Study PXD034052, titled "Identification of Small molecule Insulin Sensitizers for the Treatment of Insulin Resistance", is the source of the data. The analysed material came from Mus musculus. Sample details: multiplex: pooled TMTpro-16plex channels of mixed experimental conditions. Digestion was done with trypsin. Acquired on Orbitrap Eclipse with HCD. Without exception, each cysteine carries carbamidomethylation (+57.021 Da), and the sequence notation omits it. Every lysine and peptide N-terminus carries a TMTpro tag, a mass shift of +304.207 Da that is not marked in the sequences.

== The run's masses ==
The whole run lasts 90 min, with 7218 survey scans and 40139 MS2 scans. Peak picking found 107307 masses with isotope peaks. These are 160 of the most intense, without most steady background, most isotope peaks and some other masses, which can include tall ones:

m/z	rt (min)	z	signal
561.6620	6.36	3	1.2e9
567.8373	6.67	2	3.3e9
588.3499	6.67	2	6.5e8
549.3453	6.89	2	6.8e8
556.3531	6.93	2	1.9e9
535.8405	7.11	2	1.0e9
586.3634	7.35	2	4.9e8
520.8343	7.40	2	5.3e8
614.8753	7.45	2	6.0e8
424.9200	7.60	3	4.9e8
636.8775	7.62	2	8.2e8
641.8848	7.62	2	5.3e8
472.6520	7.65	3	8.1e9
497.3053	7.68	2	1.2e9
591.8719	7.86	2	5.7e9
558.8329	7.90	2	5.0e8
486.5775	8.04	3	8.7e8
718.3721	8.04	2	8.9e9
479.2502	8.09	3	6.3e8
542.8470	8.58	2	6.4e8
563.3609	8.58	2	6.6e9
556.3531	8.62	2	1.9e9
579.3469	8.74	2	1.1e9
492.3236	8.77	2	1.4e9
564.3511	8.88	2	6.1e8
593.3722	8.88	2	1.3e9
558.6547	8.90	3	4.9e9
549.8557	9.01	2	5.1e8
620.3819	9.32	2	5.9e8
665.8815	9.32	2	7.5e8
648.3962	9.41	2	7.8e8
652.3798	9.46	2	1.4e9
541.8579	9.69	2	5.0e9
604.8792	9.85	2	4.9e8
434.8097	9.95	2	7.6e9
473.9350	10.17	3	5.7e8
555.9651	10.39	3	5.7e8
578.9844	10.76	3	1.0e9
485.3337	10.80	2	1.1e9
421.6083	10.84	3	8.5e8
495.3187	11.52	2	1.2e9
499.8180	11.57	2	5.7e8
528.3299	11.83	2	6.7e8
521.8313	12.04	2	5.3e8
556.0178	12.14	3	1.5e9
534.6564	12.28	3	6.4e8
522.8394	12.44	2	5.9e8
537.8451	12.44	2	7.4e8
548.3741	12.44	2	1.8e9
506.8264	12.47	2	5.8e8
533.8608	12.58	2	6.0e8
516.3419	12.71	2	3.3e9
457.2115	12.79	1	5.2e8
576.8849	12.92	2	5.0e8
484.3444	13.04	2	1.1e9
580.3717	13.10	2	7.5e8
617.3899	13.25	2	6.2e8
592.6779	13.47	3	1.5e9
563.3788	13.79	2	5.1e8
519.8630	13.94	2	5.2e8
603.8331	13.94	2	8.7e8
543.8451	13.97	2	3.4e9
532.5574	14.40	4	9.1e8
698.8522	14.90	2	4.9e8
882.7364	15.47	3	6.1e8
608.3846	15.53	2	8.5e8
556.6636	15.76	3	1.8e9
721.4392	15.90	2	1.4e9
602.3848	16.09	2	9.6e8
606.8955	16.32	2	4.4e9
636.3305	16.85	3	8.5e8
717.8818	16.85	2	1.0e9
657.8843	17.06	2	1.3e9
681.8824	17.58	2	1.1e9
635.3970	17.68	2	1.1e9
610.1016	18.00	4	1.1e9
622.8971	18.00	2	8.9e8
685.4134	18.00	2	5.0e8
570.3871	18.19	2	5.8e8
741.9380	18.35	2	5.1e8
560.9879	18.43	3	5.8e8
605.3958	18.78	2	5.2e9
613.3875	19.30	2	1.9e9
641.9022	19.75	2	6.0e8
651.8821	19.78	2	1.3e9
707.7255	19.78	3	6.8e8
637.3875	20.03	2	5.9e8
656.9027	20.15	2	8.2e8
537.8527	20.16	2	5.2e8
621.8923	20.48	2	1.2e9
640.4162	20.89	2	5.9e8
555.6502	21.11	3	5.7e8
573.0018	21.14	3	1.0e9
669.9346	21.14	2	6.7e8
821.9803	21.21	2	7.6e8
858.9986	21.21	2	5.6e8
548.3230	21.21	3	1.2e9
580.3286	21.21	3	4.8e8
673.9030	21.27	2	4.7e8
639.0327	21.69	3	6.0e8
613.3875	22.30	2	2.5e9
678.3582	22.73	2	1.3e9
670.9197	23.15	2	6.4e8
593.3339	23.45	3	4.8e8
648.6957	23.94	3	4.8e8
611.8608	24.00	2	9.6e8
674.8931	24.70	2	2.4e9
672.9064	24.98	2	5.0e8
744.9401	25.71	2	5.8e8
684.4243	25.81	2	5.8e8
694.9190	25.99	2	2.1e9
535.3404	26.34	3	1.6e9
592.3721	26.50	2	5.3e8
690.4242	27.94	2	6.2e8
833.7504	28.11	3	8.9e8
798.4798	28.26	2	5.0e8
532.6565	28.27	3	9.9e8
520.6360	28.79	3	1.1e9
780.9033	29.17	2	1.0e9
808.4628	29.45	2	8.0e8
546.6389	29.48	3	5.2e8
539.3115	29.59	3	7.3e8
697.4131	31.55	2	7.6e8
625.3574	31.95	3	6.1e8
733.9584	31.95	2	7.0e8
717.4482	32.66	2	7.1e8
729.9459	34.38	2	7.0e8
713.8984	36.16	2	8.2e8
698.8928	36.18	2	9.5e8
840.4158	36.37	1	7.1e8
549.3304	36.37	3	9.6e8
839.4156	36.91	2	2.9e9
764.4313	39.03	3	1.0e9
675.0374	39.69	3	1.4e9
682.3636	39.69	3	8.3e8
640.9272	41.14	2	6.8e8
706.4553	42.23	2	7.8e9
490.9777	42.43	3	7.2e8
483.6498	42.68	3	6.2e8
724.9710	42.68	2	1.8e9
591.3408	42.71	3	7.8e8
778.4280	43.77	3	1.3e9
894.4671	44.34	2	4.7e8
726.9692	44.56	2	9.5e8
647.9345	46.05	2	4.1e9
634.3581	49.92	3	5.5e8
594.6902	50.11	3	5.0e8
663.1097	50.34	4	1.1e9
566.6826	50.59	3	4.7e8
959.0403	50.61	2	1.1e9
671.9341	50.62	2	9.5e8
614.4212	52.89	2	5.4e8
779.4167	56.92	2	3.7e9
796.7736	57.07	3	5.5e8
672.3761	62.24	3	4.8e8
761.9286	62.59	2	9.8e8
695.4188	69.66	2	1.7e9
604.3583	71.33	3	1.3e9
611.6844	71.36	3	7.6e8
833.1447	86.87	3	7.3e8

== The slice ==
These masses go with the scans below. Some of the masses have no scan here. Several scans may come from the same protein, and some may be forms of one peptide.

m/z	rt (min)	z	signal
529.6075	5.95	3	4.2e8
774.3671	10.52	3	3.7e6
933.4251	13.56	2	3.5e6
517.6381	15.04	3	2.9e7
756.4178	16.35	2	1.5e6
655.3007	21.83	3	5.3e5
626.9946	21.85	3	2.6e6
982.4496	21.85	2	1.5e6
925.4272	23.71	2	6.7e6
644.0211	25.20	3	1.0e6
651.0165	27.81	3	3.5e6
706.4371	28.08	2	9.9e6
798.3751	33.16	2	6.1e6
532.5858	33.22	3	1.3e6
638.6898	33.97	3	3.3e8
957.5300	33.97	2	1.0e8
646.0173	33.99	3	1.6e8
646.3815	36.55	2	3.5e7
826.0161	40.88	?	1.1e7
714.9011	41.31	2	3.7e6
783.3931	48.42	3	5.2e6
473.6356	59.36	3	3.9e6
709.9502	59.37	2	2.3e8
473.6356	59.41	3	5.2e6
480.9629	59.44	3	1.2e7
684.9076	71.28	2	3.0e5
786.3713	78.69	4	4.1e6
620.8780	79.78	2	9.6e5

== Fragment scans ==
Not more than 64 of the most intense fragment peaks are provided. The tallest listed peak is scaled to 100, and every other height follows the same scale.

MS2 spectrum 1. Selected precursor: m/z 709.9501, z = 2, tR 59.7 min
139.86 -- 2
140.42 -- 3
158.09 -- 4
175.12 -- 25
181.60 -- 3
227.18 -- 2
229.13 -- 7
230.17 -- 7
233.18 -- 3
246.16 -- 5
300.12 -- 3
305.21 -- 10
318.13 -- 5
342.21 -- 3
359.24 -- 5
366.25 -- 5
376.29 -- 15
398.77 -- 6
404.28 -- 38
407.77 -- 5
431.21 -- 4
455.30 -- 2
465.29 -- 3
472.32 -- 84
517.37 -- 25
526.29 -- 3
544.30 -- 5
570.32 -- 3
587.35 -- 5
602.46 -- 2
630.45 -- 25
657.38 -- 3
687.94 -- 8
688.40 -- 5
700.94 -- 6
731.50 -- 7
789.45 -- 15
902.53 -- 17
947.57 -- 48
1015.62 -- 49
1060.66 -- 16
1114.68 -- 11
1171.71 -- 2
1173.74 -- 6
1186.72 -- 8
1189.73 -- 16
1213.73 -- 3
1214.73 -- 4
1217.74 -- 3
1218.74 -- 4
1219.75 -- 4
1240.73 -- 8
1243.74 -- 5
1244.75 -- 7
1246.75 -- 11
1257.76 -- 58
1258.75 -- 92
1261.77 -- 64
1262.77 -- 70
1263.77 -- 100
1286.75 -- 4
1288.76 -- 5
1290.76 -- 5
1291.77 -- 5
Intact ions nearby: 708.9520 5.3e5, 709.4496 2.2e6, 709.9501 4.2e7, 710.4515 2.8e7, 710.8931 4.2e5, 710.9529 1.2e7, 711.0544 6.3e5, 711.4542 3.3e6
Peak labels:
175.12: y1+
246.16: y2+
359.24: y3+
472.32: y4+
587.35: y5+
688.40: y6+
789.45: y7+
902.53: y8+
1015.62: y9+
404.28: b1+
517.37: b2+
630.45: b3+
731.50: b4+
947.57: b6+
1060.66: b7+
1173.74: b8+
158.09: y1-NH3+
229.13: y2-NH3+
342.21: y3-NH3+
455.30: y4-NH3+
570.32: y5-NH3+
376.29: a1+
602.46: a3+
700.94: p-H2O++
227.18: internal LI
300.12: internal TTD-H2O
318.13: internal TTD
431.21: internal ITTD
305.21: cleaved tag
Top hit: VLITTDLLAR
Reliability: 99%
Source protein: Eukaryotic initiation factor 4A-I (Eif4a1, P60843) (or a close relative)

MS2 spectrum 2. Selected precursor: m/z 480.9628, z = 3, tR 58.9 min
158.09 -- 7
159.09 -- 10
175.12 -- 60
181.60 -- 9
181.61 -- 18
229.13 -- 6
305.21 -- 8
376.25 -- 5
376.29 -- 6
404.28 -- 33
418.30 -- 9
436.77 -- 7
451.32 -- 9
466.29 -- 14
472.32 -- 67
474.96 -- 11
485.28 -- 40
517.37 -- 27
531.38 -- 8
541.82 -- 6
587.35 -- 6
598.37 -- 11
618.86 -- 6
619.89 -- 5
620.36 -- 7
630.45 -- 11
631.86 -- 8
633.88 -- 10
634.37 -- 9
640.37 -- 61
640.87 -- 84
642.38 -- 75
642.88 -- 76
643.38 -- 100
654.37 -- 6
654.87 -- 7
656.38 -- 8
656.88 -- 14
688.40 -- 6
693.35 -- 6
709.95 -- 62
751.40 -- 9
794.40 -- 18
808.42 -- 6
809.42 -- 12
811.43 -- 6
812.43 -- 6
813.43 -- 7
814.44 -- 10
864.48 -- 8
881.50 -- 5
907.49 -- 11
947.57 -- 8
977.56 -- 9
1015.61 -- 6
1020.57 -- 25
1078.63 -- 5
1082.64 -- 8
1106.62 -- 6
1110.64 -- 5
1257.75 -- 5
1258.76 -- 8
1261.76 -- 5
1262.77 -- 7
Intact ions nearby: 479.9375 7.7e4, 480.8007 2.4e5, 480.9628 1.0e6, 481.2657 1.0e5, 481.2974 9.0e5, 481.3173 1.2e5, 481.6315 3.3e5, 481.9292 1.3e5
Peak labels: none
Top hit: no peptide assigned

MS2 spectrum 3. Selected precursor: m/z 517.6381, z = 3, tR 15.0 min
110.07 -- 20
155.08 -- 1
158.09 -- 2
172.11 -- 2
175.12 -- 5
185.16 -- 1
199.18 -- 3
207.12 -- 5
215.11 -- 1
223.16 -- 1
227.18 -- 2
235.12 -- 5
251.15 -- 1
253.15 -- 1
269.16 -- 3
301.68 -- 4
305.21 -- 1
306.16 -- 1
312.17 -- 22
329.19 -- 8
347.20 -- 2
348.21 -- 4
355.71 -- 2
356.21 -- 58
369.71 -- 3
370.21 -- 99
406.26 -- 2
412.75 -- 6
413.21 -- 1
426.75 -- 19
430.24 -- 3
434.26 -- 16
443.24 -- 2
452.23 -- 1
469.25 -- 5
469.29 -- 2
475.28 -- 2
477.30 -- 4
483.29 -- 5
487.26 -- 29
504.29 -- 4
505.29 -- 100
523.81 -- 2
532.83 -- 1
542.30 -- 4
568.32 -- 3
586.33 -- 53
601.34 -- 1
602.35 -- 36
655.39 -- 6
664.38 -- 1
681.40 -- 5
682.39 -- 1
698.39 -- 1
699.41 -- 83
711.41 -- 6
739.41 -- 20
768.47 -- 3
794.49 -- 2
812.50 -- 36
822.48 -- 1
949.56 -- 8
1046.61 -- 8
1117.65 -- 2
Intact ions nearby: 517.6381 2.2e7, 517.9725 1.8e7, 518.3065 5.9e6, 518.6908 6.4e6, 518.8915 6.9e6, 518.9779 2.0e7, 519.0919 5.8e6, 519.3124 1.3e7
Peak labels:
175.12: y1+
329.19: y3+
430.24: y4+
487.26: y5+
586.33: y6+
699.41: y7+
812.50: y8+
949.56: y9+
475.28: y9++
1046.61: y10+
523.81: y10++
1117.65: y11+
434.26: b1+
505.29: b2+
602.35: b3+
739.41: b4+
370.21: b4++
426.75: b5++
483.29: b6++
532.83: b7++
158.09: y1-NH3+
215.11: y2-NH3+
312.17: y3-NH3+
413.21: y4-NH3+
469.25: y5-H2O+
568.32: y6-H2O+
681.40: y7-H2O+
682.39: y7-NH3+
794.49: y8-H2O+
406.26: a1+
477.30: a2+
711.41: a4+
155.08: internal PG
199.18: internal II-CO
207.12: internal PH-CO
223.16: internal HI-CO
227.18: internal II
235.12: internal PH
251.15: internal HI
306.16: internal APH
110.07: H immonium
305.21: cleaved tag
Top hit: EAPHIIVGTPGR
Reliability: 99%
Source protein: Eukaryotic initiation factor 4A-I (Eif4a1, P60843)

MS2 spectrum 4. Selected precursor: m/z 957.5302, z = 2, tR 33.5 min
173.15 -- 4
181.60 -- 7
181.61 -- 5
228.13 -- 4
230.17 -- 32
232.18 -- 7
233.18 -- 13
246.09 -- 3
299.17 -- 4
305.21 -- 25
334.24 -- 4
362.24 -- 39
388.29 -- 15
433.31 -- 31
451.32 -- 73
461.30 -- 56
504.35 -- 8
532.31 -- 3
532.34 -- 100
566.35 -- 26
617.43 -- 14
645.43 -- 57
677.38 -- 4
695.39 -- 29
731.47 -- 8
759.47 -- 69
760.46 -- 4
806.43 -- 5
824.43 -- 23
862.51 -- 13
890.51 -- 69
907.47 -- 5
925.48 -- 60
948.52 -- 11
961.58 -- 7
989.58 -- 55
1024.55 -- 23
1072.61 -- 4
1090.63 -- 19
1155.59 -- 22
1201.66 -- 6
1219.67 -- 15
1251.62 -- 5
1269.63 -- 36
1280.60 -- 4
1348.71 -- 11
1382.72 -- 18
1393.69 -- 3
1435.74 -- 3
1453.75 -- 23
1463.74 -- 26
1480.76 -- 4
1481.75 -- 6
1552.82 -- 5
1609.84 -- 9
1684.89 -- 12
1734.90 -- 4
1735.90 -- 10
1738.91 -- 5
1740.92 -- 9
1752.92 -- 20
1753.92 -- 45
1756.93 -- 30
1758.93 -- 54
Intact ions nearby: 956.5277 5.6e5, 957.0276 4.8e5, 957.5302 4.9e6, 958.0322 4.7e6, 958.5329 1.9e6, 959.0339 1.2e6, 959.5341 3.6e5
Peak labels:
451.32: y1+
566.35: y2+
695.39: y3+
824.43: y4+
925.48: y5+
1024.55: y6+
1155.59: y7+
1269.63: y8+
1382.72: y9+
1453.75: y10+
1552.82: y11+
362.24: b1+
461.30: b2+
532.34: b3+
645.43: b4+
759.47: b5+
890.51: b6+
989.58: b7+
1090.63: b8+
1219.67: b9+
1348.71: b10+
1463.74: b11+
677.38: y3-H2O+
806.43: y4-H2O+
907.47: y5-H2O+
1251.62: y8-H2O+
1435.74: y10-H2O+
1072.61: b8-H2O+
1201.66: b9-H2O+
334.24: a1+
433.31: a2+
504.35: a3+
617.43: a4+
731.47: a5+
862.51: a6+
961.58: a7+
948.52: p-H2O++
228.13: internal IN
246.09: internal NM
299.17: internal AIN
305.21: cleaved tag
Top hit: GVAINMVTEEDK
Reliability: 99%
Source protein: Eukaryotic initiation factor 4A-I (Eif4a1, P60843)

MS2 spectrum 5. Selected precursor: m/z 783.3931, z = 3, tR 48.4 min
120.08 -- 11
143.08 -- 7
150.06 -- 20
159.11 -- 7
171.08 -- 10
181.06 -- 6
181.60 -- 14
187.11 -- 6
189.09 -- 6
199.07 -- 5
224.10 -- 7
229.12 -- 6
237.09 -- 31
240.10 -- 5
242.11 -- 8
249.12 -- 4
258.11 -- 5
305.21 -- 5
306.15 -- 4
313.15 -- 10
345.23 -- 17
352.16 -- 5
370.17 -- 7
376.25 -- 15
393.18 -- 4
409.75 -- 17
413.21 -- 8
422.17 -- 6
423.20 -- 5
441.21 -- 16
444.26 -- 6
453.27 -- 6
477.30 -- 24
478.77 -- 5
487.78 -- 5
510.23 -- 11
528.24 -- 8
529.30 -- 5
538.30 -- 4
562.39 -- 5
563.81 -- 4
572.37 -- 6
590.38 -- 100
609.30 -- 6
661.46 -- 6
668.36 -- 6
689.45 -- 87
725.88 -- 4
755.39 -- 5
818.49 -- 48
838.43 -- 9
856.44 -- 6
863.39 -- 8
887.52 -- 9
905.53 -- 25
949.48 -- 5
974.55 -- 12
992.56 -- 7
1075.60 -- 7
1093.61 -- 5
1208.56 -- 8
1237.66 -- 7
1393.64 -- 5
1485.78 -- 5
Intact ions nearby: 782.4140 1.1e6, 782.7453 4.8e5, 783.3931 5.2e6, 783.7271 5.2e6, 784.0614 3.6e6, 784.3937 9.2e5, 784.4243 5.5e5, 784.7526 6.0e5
Peak labels:
150.06: y1+
237.09: y2+
863.39: y10+
376.25: b1+
477.30: b2+
590.38: b3+
689.45: b4+
818.49: b5+
905.53: b6+
992.56: b7+
1093.61: b8+
1237.66: b10+
1485.78: b12+
572.37: b3-H2O+
887.52: b6-H2O+
974.55: b7-H2O+
1075.60: b8-H2O+
562.39: a3+
661.46: a4+
159.11: internal SV-CO
171.08: internal ST-H2O
187.11: internal SV
189.09: internal ST
224.10: internal PSG-H2O
229.12: internal VE
242.11: internal PSG
249.12: internal FT
306.15: internal GFT
313.15: internal PSGA
370.17: internal PSGAG
393.18: internal TSGF
441.21: internal PSGAGA
120.08: F immonium
305.21: cleaved tag
Top hit: ATLVESSTSGFTPSGAGASVSM
Reliability: 99%
Source protein: Nuclear autoantigenic sperm protein (Nasp, Q99MD9)

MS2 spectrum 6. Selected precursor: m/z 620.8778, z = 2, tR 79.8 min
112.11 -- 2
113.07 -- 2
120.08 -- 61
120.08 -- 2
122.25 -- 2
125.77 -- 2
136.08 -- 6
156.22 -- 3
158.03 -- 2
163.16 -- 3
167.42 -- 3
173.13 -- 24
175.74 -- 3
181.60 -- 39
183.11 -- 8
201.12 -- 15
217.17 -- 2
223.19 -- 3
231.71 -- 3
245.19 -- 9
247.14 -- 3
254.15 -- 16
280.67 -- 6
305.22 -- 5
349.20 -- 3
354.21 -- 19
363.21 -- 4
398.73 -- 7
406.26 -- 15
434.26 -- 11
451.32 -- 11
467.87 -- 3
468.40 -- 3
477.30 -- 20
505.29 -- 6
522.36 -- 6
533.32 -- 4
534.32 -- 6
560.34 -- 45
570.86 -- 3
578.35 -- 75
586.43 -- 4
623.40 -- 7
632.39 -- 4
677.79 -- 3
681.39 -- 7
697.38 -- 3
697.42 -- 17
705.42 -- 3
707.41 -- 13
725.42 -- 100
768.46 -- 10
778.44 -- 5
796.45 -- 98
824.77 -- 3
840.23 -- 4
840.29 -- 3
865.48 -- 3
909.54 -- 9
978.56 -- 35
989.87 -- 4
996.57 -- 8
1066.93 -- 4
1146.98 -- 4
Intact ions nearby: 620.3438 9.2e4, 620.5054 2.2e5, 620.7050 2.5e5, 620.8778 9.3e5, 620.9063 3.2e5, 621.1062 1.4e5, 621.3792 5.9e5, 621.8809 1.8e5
Peak labels:
245.19: y2+
406.26: b1+
477.30: b2+
578.35: b3+
725.42: b4+
796.45: b5+
909.54: b6+
996.57: b7+
560.34: b3-H2O+
707.41: b4-H2O+
778.44: b5-H2O+
978.56: b7-H2O+
697.42: a4+
768.46: a5+
173.13: internal IS-CO
183.11: internal IS-H2O
201.12: internal IS
120.08: F immonium
305.22: cleaved tag
Top hit: TATFAISIL
Reliability: 99%
Source protein: Eukaryotic initiation factor 4A-I (Eif4a1, P60843) (or a close relative)

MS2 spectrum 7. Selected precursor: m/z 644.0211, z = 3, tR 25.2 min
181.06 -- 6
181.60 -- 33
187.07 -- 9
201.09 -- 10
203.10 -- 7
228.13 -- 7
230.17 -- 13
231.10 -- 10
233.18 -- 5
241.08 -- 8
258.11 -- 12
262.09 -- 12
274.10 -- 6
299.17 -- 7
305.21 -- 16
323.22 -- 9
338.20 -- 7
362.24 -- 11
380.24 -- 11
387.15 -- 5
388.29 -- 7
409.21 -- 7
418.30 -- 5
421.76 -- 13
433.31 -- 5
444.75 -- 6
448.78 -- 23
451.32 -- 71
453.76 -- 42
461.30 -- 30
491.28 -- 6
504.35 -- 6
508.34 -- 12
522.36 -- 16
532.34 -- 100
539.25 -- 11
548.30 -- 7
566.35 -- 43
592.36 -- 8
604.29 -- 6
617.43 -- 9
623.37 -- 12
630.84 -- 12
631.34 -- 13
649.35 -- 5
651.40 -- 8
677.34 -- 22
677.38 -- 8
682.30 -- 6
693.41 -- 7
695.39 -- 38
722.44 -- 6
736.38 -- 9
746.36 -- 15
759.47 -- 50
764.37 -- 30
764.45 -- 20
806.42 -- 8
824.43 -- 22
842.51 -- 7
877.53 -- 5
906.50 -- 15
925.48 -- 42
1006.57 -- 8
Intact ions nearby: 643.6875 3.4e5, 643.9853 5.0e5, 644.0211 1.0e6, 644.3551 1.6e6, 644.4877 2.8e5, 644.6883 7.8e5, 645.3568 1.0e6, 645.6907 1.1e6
Compared with scan 4, the neutral mass is about 16.00 Da heavier. Shared peaks include scan 4's b2+, b3+, b5+, y1+, y2+, y3+, y4+ and y5+. Shifted by that mass: scan 4's b6+ to 906.50.
Peak labels:
451.32: y1+
566.35: y2+
695.39: y3+
824.43: y4+
925.48: y5+
362.24: b1+
461.30: b2+
532.34: b3+
759.47: b5+
906.50: b6+
677.38: y3-H2O+
806.42: y4-H2O+
842.51: b6-CH4SO+
433.31: a2+
504.35: a3+
203.10: internal TE-CO
228.13: internal IN
231.10: internal TE
262.09: internal NM(+15.99)
299.17: internal AIN
305.21: cleaved tag
Top hit: GVAINM(+15.99)VTEEDK
Reliability: 99%
Source protein: Eukaryotic initiation factor 4A-I (Eif4a1, P60843)

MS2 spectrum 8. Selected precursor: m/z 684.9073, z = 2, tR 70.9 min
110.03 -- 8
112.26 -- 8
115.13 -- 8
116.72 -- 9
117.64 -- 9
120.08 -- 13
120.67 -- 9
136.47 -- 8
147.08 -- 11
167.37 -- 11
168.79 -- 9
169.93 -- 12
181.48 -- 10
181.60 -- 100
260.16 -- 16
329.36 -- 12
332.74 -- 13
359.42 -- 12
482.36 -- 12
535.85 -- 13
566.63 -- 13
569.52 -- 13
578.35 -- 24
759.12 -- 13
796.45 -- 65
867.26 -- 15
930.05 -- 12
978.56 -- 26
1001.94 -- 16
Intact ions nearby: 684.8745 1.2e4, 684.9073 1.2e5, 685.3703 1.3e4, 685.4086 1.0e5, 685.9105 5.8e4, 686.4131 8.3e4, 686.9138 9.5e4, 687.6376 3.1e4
Peak labels:
147.08: y1+
260.16: y2+
578.35: b3+
796.45: b5+
978.56: b7-H2O+
120.08: F immonium
Top hit: TATFAISILQ
Reliability: 70%
Source protein: Eukaryotic initiation factor 4A-I (Eif4a1, P60843) (or a close relative), if the peptide is right

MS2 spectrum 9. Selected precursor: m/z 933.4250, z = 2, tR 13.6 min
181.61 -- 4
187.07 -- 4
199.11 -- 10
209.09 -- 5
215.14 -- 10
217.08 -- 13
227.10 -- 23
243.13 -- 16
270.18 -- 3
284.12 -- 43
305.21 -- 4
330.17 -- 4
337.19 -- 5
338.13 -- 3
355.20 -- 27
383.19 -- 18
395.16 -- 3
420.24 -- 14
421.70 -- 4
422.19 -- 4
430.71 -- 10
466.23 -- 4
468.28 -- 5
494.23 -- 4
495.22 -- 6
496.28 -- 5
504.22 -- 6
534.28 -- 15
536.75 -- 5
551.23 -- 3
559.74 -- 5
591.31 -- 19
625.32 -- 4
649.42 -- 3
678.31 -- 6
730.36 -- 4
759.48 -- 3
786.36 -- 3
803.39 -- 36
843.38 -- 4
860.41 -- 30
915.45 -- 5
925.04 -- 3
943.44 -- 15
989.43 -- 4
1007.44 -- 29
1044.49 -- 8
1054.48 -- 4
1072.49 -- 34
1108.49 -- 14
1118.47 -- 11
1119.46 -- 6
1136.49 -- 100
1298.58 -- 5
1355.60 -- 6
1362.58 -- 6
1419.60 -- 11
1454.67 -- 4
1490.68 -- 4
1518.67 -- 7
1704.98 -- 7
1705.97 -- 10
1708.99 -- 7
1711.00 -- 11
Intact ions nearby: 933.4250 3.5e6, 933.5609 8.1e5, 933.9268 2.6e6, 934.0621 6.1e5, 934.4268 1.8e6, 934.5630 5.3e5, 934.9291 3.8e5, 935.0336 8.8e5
Peak labels:
730.36: y7+
420.24: b1+
534.28: b2+
591.31: b3+
803.39: b5+
860.41: b6+
1007.44: b7+
1136.49: b8+
1362.58: b10+
1419.60: b11+
1518.67: b12+
217.08: y2-H2O+
330.17: y3-H2O+
786.36: b5-NH3+
843.38: b6-NH3+
943.44: b7-CH4SO+
989.43: b7-H2O+
1072.49: b8-CH4SO+
1118.47: b8-H2O+
1119.46: b8-NH3+
1298.58: b10-CH4SO+
1355.60: b11-CH4SO+
1454.67: b12-CH4SO+
1108.49: a8+
1490.68: a12+
187.07: internal EG
199.11: internal EP-CO
209.09: internal EP-H2O
215.14: internal IE-CO
227.10: internal EP
243.13: internal IE
270.18: internal GVI
284.12: internal PEG
383.19: internal PEGV
496.28: internal PEGVI
625.32: internal PEGVIE
305.21: cleaved tag
Top hit: DNGPDGM(+15.99)EPEGVIES
Reliability: 99%
Source protein: Eukaryotic initiation factor 4A-I (Eif4a1, P60843)

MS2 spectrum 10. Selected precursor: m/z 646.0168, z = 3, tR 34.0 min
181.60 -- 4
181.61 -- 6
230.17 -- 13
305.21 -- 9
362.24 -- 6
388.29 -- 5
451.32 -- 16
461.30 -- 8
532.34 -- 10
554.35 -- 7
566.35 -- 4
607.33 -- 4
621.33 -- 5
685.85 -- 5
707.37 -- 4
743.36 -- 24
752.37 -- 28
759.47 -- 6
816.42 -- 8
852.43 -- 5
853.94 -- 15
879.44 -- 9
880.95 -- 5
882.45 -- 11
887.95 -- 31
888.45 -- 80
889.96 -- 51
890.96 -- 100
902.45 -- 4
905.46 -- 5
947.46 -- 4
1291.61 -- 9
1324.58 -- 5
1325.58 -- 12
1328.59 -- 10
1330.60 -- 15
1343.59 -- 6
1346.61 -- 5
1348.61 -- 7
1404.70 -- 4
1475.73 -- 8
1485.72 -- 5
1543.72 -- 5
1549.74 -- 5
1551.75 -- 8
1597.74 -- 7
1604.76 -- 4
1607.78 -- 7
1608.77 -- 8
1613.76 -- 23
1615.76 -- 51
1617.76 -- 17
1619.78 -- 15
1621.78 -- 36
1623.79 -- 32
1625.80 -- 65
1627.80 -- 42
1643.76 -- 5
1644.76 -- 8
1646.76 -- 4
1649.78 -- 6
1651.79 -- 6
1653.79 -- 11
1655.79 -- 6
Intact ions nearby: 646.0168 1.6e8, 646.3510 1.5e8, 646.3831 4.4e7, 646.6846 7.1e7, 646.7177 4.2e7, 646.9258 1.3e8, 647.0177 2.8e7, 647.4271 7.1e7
Peak labels:
451.32: y1+
566.35: y2+
947.46: y5+
1291.61: y8+
1404.70: y9+
1475.73: y10+
362.24: b1+
461.30: b2+
532.34: b3+
759.47: b5+
1485.72: b11+
305.21: cleaved tag
Top hit: GVAINMVTEEDK with a sodium ion in place of a proton (+21.982 Da); the site is not settled
Reliability: 40%
Source protein: Eukaryotic initiation factor 4A-I (Eif4a1, P60843), if the peptide is right

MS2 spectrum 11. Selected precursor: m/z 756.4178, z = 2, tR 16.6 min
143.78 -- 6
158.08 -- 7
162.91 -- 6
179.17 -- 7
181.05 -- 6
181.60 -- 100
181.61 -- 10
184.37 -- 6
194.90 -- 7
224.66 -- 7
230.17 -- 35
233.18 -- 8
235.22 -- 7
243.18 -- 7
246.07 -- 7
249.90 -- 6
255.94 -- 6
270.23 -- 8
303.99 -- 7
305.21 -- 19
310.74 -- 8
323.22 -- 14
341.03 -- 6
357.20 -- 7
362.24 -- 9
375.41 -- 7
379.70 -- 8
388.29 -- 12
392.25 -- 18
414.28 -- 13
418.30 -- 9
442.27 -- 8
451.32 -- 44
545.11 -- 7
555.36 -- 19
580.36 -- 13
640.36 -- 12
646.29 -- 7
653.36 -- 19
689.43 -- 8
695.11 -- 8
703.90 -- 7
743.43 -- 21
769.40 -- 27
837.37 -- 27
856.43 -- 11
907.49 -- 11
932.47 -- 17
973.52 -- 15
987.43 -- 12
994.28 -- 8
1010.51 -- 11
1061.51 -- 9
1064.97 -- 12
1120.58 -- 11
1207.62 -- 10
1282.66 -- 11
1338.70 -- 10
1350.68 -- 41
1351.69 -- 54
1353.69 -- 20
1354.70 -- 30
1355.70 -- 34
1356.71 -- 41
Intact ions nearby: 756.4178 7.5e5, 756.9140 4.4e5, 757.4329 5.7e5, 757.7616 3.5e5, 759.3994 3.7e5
Peak labels:
451.32: y1+
580.36: y2+
743.43: y3+
973.52: y5+
1120.58: y6+
392.25: b1+
640.36: b3+
769.40: b4+
932.47: b5+
1061.51: b6+
305.21: cleaved tag
Top hit: SFTEYEK
Reliability: 99%
Source protein: Nuclear autoantigenic sperm protein (Nasp, Q99MD9)

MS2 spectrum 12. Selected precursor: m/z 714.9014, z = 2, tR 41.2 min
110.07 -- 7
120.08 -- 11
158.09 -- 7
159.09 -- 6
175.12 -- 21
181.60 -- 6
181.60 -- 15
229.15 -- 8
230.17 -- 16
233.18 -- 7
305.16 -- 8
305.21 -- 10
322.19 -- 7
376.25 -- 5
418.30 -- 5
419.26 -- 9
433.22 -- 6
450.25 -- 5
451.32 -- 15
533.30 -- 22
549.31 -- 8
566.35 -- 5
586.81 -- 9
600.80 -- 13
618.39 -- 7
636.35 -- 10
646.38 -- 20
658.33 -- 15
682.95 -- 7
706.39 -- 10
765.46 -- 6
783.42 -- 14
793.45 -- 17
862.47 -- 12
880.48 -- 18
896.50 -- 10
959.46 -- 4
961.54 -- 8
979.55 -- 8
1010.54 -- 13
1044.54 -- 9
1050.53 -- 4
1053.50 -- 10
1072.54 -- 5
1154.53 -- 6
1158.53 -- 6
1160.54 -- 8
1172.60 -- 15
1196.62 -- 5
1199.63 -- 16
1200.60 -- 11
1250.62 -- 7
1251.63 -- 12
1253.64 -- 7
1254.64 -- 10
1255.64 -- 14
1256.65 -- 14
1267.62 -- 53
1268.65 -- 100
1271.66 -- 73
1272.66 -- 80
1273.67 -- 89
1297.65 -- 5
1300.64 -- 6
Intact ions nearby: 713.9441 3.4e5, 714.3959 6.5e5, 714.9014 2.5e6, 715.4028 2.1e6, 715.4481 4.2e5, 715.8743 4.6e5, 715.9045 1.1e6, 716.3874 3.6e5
Peak labels:
175.12: y1+
322.19: y2+
450.25: y3+
549.31: y4+
636.35: y5+
783.42: y6+
896.50: y7+
1010.54: y8+
419.26: b1+
533.30: b2+
646.38: b3+
793.45: b4+
880.48: b5+
979.55: b6+
158.09: y1-NH3+
305.16: y2-NH3+
433.22: y3-NH3+
862.47: b5-H2O+
961.54: b6-H2O+
618.39: a3+
765.46: a4+
706.39: p-NH3++
120.08: F immonium
305.21: cleaved tag
Top hit: NNLFSVQFR
Reliability: 99%
Source protein: Presequence protease, mitochondrial (Pitrm1, Q8K411)

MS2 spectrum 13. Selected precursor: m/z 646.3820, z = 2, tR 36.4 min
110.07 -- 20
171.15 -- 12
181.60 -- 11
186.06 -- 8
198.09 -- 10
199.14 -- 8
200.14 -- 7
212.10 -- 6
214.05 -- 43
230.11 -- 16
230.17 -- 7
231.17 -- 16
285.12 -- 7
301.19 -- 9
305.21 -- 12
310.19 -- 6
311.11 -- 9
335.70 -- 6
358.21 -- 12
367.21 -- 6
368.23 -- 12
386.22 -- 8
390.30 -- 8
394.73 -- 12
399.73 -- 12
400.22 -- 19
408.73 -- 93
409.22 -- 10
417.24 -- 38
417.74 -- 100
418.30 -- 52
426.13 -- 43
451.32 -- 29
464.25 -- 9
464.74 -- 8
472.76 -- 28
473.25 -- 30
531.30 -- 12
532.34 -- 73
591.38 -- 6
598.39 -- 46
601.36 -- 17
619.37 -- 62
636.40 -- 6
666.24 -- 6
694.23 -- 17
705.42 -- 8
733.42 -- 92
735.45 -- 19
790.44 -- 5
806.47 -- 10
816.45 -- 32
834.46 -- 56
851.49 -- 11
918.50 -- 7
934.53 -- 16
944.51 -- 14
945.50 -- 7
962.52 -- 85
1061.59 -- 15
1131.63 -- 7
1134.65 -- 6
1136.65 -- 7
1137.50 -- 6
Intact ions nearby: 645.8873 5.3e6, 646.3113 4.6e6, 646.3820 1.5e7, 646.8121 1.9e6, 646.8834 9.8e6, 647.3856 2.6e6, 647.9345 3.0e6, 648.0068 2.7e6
Peak labels:
231.17: y2+
418.30: b1+
532.34: b2+
619.37: b3+
733.42: b4+
834.46: b5+
962.52: b6+
1061.59: b7+
601.36: b3-H2O+
816.45: b5-H2O+
944.51: b6-H2O+
945.50: b6-NH3+
390.30: a1+
591.38: a3+
705.42: a4+
806.47: a5+
934.53: a6+
305.21: cleaved tag
Top hit: LNSNTQVVL
Reliability: 99%
Source protein: Eukaryotic initiation factor 4A-I (Eif4a1, P60843)

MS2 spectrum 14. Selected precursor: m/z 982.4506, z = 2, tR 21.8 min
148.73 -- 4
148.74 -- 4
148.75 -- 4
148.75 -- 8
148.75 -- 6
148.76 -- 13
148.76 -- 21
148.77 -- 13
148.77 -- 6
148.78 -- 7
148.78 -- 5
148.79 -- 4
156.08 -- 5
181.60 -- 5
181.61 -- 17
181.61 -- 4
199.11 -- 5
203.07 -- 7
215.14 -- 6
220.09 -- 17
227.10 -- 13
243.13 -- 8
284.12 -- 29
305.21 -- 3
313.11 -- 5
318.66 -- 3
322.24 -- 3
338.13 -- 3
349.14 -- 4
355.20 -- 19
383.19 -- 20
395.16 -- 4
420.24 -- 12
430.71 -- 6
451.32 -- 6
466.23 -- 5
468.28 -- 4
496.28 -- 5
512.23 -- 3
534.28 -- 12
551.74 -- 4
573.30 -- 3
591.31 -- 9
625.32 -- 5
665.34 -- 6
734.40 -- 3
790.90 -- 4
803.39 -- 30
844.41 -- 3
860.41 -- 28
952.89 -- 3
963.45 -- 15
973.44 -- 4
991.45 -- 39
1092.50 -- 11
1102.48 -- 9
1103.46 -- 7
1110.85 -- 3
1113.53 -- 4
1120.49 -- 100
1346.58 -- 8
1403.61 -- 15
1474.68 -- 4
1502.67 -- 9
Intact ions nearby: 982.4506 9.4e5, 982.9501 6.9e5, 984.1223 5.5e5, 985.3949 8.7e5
Relative to scan 9, this peptide measures about 98.05 Da heavier. The peaks in common include scan 9's b1+, b2+, b3+, b5+ and b6+.
Peak labels:
220.09: y2+
349.14: y3+
844.41: y8+
973.44: y9+
420.24: b1+
534.28: b2+
591.31: b3+
803.39: b5+
860.41: b6+
991.45: b7+
1120.49: b8+
1346.58: b10+
1403.61: b11+
1502.67: b12+
203.07: y2-NH3+
573.30: b3-H2O+
1102.48: b8-H2O+
1103.46: b8-NH3+
963.45: a7+
1092.50: a8+
1474.68: a12+
199.11: internal EP-CO
215.14: internal IE-CO
227.10: internal EP
243.13: internal IE
284.12: internal PEG
383.19: internal PEGV
496.28: internal PEGVI
625.32: internal PEGVIE
305.21: cleaved tag
Top hit: DNGPDGMEPEGVIESN
Reliability: 99%
Source protein: Eukaryotic initiation factor 4A-I (Eif4a1, P60843)

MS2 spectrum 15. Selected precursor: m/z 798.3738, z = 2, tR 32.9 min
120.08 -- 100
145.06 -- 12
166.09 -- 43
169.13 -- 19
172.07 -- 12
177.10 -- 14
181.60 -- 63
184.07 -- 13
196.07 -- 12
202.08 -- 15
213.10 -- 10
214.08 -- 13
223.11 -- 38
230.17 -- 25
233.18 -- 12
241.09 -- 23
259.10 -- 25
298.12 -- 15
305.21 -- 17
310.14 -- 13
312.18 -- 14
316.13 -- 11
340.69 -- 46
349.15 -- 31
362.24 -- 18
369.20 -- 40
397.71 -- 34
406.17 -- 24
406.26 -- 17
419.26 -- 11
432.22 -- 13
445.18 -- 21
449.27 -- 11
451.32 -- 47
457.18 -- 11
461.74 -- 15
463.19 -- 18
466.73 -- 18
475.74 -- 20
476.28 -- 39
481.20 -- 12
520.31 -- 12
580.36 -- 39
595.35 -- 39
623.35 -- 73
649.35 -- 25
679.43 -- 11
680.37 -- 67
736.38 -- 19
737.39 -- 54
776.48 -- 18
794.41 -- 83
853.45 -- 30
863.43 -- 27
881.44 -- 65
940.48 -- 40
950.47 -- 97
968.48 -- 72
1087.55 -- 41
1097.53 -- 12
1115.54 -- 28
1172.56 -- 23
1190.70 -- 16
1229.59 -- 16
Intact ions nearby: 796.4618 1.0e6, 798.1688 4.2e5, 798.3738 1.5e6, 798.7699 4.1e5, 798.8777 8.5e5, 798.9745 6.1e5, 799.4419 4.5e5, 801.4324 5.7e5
Peak labels:
166.09: y1+
223.11: y2+
310.14: y3+
481.20: y6+
362.24: b1+
419.26: b2+
476.28: b3+
623.35: b4+
680.37: b5+
737.39: b6+
794.41: b7+
881.44: b8+
968.48: b9+
1115.54: b10+
1172.56: b11+
1229.59: b12+
349.15: y4-H2O+
406.17: y5-H2O+
463.19: y6-H2O+
863.43: b8-H2O+
950.47: b9-H2O+
1097.53: b10-H2O+
595.35: a4+
853.45: a8+
940.48: a9+
1087.55: a10+
145.06: internal GS
172.07: internal GGG
184.07: internal GGS-H2O
202.08: internal GGS
259.10: internal GGGS
120.08: F immonium
305.21: cleaved tag
Top hit: GGGFGGGSSFGGGSGF
Reliability: 99%
Source protein: Keratin, type II cytoskeletal 2 epidermal (KRT2, P35908, Homo sapiens) (or a close relative), a common contaminant

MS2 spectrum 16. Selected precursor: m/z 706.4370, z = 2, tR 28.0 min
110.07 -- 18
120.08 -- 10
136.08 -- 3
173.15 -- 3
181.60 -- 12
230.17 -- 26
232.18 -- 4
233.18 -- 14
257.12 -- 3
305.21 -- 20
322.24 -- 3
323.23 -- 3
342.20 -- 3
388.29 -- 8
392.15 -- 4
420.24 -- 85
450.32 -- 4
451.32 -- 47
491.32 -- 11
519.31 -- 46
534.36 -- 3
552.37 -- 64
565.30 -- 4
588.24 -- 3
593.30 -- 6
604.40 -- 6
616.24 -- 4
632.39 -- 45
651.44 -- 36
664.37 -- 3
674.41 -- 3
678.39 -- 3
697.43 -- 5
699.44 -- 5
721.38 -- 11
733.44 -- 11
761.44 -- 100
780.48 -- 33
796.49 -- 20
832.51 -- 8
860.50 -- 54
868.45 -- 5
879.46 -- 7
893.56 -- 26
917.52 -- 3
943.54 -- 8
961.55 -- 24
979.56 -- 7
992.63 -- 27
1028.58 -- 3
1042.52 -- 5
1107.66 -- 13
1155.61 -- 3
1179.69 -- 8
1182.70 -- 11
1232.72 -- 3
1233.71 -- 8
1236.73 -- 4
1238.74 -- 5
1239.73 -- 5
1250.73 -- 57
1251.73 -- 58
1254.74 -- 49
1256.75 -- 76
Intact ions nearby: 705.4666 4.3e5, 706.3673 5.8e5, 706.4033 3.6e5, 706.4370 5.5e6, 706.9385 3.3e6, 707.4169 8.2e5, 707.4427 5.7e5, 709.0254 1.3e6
Peak labels:
451.32: y1+
552.37: y2+
651.44: y3+
780.48: y4+
893.56: y5+
992.63: y6+
420.24: b1+
519.31: b2+
632.39: b3+
761.44: b4+
860.50: b5+
961.55: b6+
534.36: y2-H2O+
943.54: b6-H2O+
491.32: a2+
604.40: a3+
733.44: a4+
832.51: a5+
697.43: p-H2O++
342.20: internal VLE
305.21: cleaved tag
Top hit: DVLEVTK
Reliability: 99%
Source protein: Eukaryotic initiation factor 4A-I (Eif4a1, P60843) (or a close relative)

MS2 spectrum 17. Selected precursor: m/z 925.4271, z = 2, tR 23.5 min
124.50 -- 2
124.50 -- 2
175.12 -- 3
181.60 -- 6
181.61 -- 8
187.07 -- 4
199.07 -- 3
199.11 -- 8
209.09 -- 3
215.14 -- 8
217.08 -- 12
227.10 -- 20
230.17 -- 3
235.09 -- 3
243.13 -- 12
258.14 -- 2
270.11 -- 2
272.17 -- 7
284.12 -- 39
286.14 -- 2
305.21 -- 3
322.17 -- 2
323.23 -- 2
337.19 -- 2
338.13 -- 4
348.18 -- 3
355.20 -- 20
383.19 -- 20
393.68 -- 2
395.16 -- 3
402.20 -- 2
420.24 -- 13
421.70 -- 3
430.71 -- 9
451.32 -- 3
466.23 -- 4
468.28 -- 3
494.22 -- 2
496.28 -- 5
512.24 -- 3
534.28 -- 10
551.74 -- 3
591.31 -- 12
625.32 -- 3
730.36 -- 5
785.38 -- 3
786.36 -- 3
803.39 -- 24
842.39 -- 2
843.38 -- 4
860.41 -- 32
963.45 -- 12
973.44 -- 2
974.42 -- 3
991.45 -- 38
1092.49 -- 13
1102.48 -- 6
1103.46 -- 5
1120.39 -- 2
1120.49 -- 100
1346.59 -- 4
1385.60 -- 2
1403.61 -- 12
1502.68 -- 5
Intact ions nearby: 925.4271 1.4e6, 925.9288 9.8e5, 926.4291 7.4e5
Compared with scan 9, the neutral mass is about 16.00 Da lighter. The peaks in common include that scan's b1+, b2+, b3+, b5+, b6+ and y7+. Shifted by that mass: that scan's b7+ to 991.45, b8+ to 1120.49, b10+ to 1346.59, b11+ to 1403.61, b12+ to 1502.68.
Peak labels:
235.09: y2+
348.18: y3+
730.36: y7+
420.24: b1+
534.28: b2+
591.31: b3+
803.39: b5+
860.41: b6+
991.45: b7+
1120.49: b8+
1346.59: b10+
1403.61: b11+
1502.68: b12+
217.08: y2-H2O+
785.38: b5-H2O+
786.36: b5-NH3+
842.39: b6-H2O+
843.38: b6-NH3+
973.44: b7-H2O+
974.42: b7-NH3+
1102.48: b8-H2O+
1103.46: b8-NH3+
1385.60: b11-H2O+
963.45: a7+
1092.49: a8+
187.07: internal EG
199.11: internal EP-CO
209.09: internal EP-H2O
215.14: internal IE-CO
227.10: internal EP
243.13: internal IE
270.11: internal GPD
284.12: internal PEG
286.14: internal EGV
383.19: internal PEGV
496.28: internal PEGVI
625.32: internal PEGVIE
305.21: cleaved tag
Top hit: DNGPDGMEPEGVIES
Reliability: 99%
Source protein: Eukaryotic initiation factor 4A-I (Eif4a1, P60843)

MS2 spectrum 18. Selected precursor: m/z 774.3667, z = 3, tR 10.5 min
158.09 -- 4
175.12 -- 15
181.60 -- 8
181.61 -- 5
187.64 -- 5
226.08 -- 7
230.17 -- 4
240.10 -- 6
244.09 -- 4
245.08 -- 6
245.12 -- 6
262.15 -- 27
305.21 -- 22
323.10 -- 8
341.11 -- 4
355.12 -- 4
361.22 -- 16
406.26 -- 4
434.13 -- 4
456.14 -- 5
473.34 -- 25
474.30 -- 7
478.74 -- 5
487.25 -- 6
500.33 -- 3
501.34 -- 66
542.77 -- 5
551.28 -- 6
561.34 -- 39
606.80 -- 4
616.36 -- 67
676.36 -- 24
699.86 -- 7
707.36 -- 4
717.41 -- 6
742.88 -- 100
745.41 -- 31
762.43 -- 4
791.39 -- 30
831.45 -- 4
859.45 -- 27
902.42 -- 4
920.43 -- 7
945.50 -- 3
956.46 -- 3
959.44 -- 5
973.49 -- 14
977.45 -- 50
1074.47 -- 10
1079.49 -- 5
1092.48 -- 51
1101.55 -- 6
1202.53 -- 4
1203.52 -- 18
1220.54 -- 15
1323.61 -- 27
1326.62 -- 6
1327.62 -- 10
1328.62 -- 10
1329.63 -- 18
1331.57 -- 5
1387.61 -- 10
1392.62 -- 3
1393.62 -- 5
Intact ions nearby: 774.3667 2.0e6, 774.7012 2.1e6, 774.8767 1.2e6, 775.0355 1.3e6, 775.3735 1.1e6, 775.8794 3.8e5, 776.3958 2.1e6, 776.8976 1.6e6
Peak labels:
175.12: y1+
262.15: y2+
361.22: y3+
474.30: y4+
561.34: y5+
676.36: y6+
791.39: y7+
920.43: y8+
977.45: y9+
1092.48: y10+
1220.54: y11+
501.34: b2+
616.36: b3+
745.41: b4+
859.45: b5+
973.49: b6+
1101.55: b7+
158.09: y1-NH3+
245.12: y2-NH3+
902.42: y8-H2O+
959.44: y9-H2O+
1074.47: y10-H2O+
1202.53: y11-H2O+
1203.52: y11-NH3+
1331.57: y12-NH3+
956.46: b6-NH3+
1326.62: b9-H2O+
1327.62: b9-NH3+
473.34: a2+
717.41: a4+
831.45: a5+
945.50: a6+
226.08: internal EN-H2O
244.09: internal EN
245.08: internal DE
305.21: cleaved tag
1328.62: b9-NH3+ M+1
Top hit: PVDENNQQDGEDDSLVSR
Reliability: 99%
Source protein: Nuclear pore complex protein Nup98-Nup96 (Nup98, Q6PFD9)

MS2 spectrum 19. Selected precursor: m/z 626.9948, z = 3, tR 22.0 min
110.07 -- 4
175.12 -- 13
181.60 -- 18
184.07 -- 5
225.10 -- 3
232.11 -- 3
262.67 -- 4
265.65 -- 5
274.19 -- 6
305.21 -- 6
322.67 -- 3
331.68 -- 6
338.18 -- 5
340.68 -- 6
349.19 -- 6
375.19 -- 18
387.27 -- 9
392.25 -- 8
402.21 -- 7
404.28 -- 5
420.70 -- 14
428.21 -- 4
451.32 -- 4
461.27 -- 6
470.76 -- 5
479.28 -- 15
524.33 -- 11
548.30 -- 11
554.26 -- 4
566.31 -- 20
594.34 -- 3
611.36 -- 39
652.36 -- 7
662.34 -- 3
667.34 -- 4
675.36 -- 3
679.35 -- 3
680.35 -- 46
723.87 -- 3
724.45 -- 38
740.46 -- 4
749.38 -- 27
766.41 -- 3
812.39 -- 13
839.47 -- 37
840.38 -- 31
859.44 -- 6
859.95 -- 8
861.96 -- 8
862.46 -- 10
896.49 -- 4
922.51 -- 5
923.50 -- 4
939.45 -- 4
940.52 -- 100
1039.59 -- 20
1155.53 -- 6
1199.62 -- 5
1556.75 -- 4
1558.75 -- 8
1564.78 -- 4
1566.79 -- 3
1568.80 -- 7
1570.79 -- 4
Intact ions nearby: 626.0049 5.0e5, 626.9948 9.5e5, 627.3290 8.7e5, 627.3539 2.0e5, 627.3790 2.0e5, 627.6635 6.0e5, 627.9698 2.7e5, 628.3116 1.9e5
Peak labels:
175.12: y1+
274.19: y2+
387.27: y3+
524.33: y4+
262.67: y4++
611.36: y5+
724.45: y6+
839.47: y7+
940.52: y8+
470.76: y8++
1039.59: y9+
1199.62: y10+
392.25: b1+
479.28: b2+
566.31: b3+
680.35: b4+
840.38: b5+
939.45: b6+
1155.53: b8+
594.34: y5-NH3+
922.51: y8-H2O+
923.50: y8-NH3+
461.27: b2-H2O+
548.30: b3-H2O+
662.34: b4-H2O+
652.36: a4+
812.39: a5+
225.10: internal SH
338.18: internal ISH
110.07: H immonium
305.21: cleaved tag
Top hit: SSSNCVTDISHLVR
Reliability: 99%
Source protein: Nuclear autoantigenic sperm protein (Nasp, Q99MD9)

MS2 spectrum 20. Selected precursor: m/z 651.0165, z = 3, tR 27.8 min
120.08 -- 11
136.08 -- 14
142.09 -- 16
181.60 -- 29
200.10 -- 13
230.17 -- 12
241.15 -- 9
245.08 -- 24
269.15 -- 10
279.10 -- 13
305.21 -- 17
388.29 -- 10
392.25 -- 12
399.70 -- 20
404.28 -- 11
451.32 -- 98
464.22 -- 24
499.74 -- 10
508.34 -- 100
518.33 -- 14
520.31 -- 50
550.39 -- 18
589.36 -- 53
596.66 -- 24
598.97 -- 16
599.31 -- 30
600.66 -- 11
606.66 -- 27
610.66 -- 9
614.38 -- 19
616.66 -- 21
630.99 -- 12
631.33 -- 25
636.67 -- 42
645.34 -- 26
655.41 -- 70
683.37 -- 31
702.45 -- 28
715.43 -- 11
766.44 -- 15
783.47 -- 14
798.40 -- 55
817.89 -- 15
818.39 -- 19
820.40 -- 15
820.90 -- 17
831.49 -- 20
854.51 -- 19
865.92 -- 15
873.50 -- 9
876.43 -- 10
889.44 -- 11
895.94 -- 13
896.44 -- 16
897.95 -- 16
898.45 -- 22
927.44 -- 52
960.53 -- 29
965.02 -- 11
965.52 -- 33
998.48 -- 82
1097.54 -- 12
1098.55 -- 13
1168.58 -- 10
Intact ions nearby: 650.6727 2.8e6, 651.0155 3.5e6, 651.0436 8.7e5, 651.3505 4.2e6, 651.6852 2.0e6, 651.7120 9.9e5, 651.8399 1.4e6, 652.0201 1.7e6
Peak labels:
451.32: y1+
508.34: y2+
655.41: y3+
783.47: y4+
854.51: y5+
392.25: b1+
520.31: b2+
683.37: b3+
798.40: b4+
927.44: b5+
998.48: b6+
1097.54: b7+
1168.58: b8+
766.44: y4-NH3+
200.10: internal AQ
245.08: internal DE
279.10: internal YD
120.08: F immonium
136.08: Y immonium
305.21: cleaved tag
1098.55: b7+ M+1
Top hit: SQYDEAVAQFGK
Reliability: 99%
Source protein: Nuclear autoantigenic sperm protein (Nasp, Q99MD9)

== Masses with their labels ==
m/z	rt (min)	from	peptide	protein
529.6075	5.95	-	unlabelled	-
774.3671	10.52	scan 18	PVDENNQQDGEDDSLVSR	Nup98
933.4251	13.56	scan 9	DNGPDGM(+15.99)EPEGVIES	Eif4a1
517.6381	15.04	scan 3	EAPHIIVGTPGR	Eif4a1
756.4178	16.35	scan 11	SFTEYEK	Nasp
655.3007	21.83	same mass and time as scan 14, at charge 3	DNGPDGMEPEGVIESN	Eif4a1
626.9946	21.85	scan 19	SSSNCVTDISHLVR	Nasp
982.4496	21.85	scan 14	DNGPDGMEPEGVIESN	Eif4a1
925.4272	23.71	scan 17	DNGPDGMEPEGVIES	Eif4a1
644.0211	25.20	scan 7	GVAINM(+15.99)VTEEDK	Eif4a1
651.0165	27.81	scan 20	SQYDEAVAQFGK	Nasp
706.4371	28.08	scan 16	DVLEVTK	Eif4a1 (or a close relative)
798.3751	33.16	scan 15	GGGFGGGSSFGGGSGF	KRT2 of Homo sapiens (or a close relative), a contaminant
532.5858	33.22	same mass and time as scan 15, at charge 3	GGGFGGGSSFGGGSGF	KRT2 of Homo sapiens (or a close relative), a contaminant
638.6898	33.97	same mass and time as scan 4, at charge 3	GVAINMVTEEDK	Eif4a1
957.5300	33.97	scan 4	GVAINMVTEEDK	Eif4a1
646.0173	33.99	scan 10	GVAINMVTEEDK + a sodium ion in place of a proton (+21.982 Da) (site open) (only a guess)	Eif4a1, if the peptide is right
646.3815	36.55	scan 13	LNSNTQVVL	Eif4a1
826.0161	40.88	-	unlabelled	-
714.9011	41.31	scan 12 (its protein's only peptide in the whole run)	NNLFSVQFR	Pitrm1 (rests on one peptide)
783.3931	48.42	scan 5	ATLVESSTSGFTPSGAGASVSM	Nasp
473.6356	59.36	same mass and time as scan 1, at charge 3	VLITTDLLAR	Eif4a1 (or a close relative)
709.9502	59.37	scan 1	VLITTDLLAR	Eif4a1 (or a close relative)
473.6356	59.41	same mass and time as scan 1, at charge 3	VLITTDLLAR	Eif4a1 (or a close relative)
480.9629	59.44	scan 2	unlabelled	-
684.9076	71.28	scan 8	TATFAISILQ (uncertain)	Eif4a1 (or a close relative), if the peptide is right
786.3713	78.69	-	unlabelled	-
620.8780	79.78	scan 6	TATFAISIL	Eif4a1 (or a close relative)

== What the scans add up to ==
- Scans 1, 3, 4, 6, 7, 9, 13, 14, 16 and 17: 8 peptides of Eukaryotic initiation factor 4A-I (Eif4a1, P60843). These scans cover residues 11-26, 83-91, 150-161, 203-211, 219-225, 325-334 and 370-381 of its 406 residues. 3 of the peptides could also come from a close relative. Scans 8 and 10 may belong here too.
- Scans 5, 11, 19 and 20: 4 peptides of Nuclear autoantigenic sperm protein (Nasp, Q99MD9). These scans cover residues 584-595, 617-623, 658-679 and 690-703 of its 773 residues.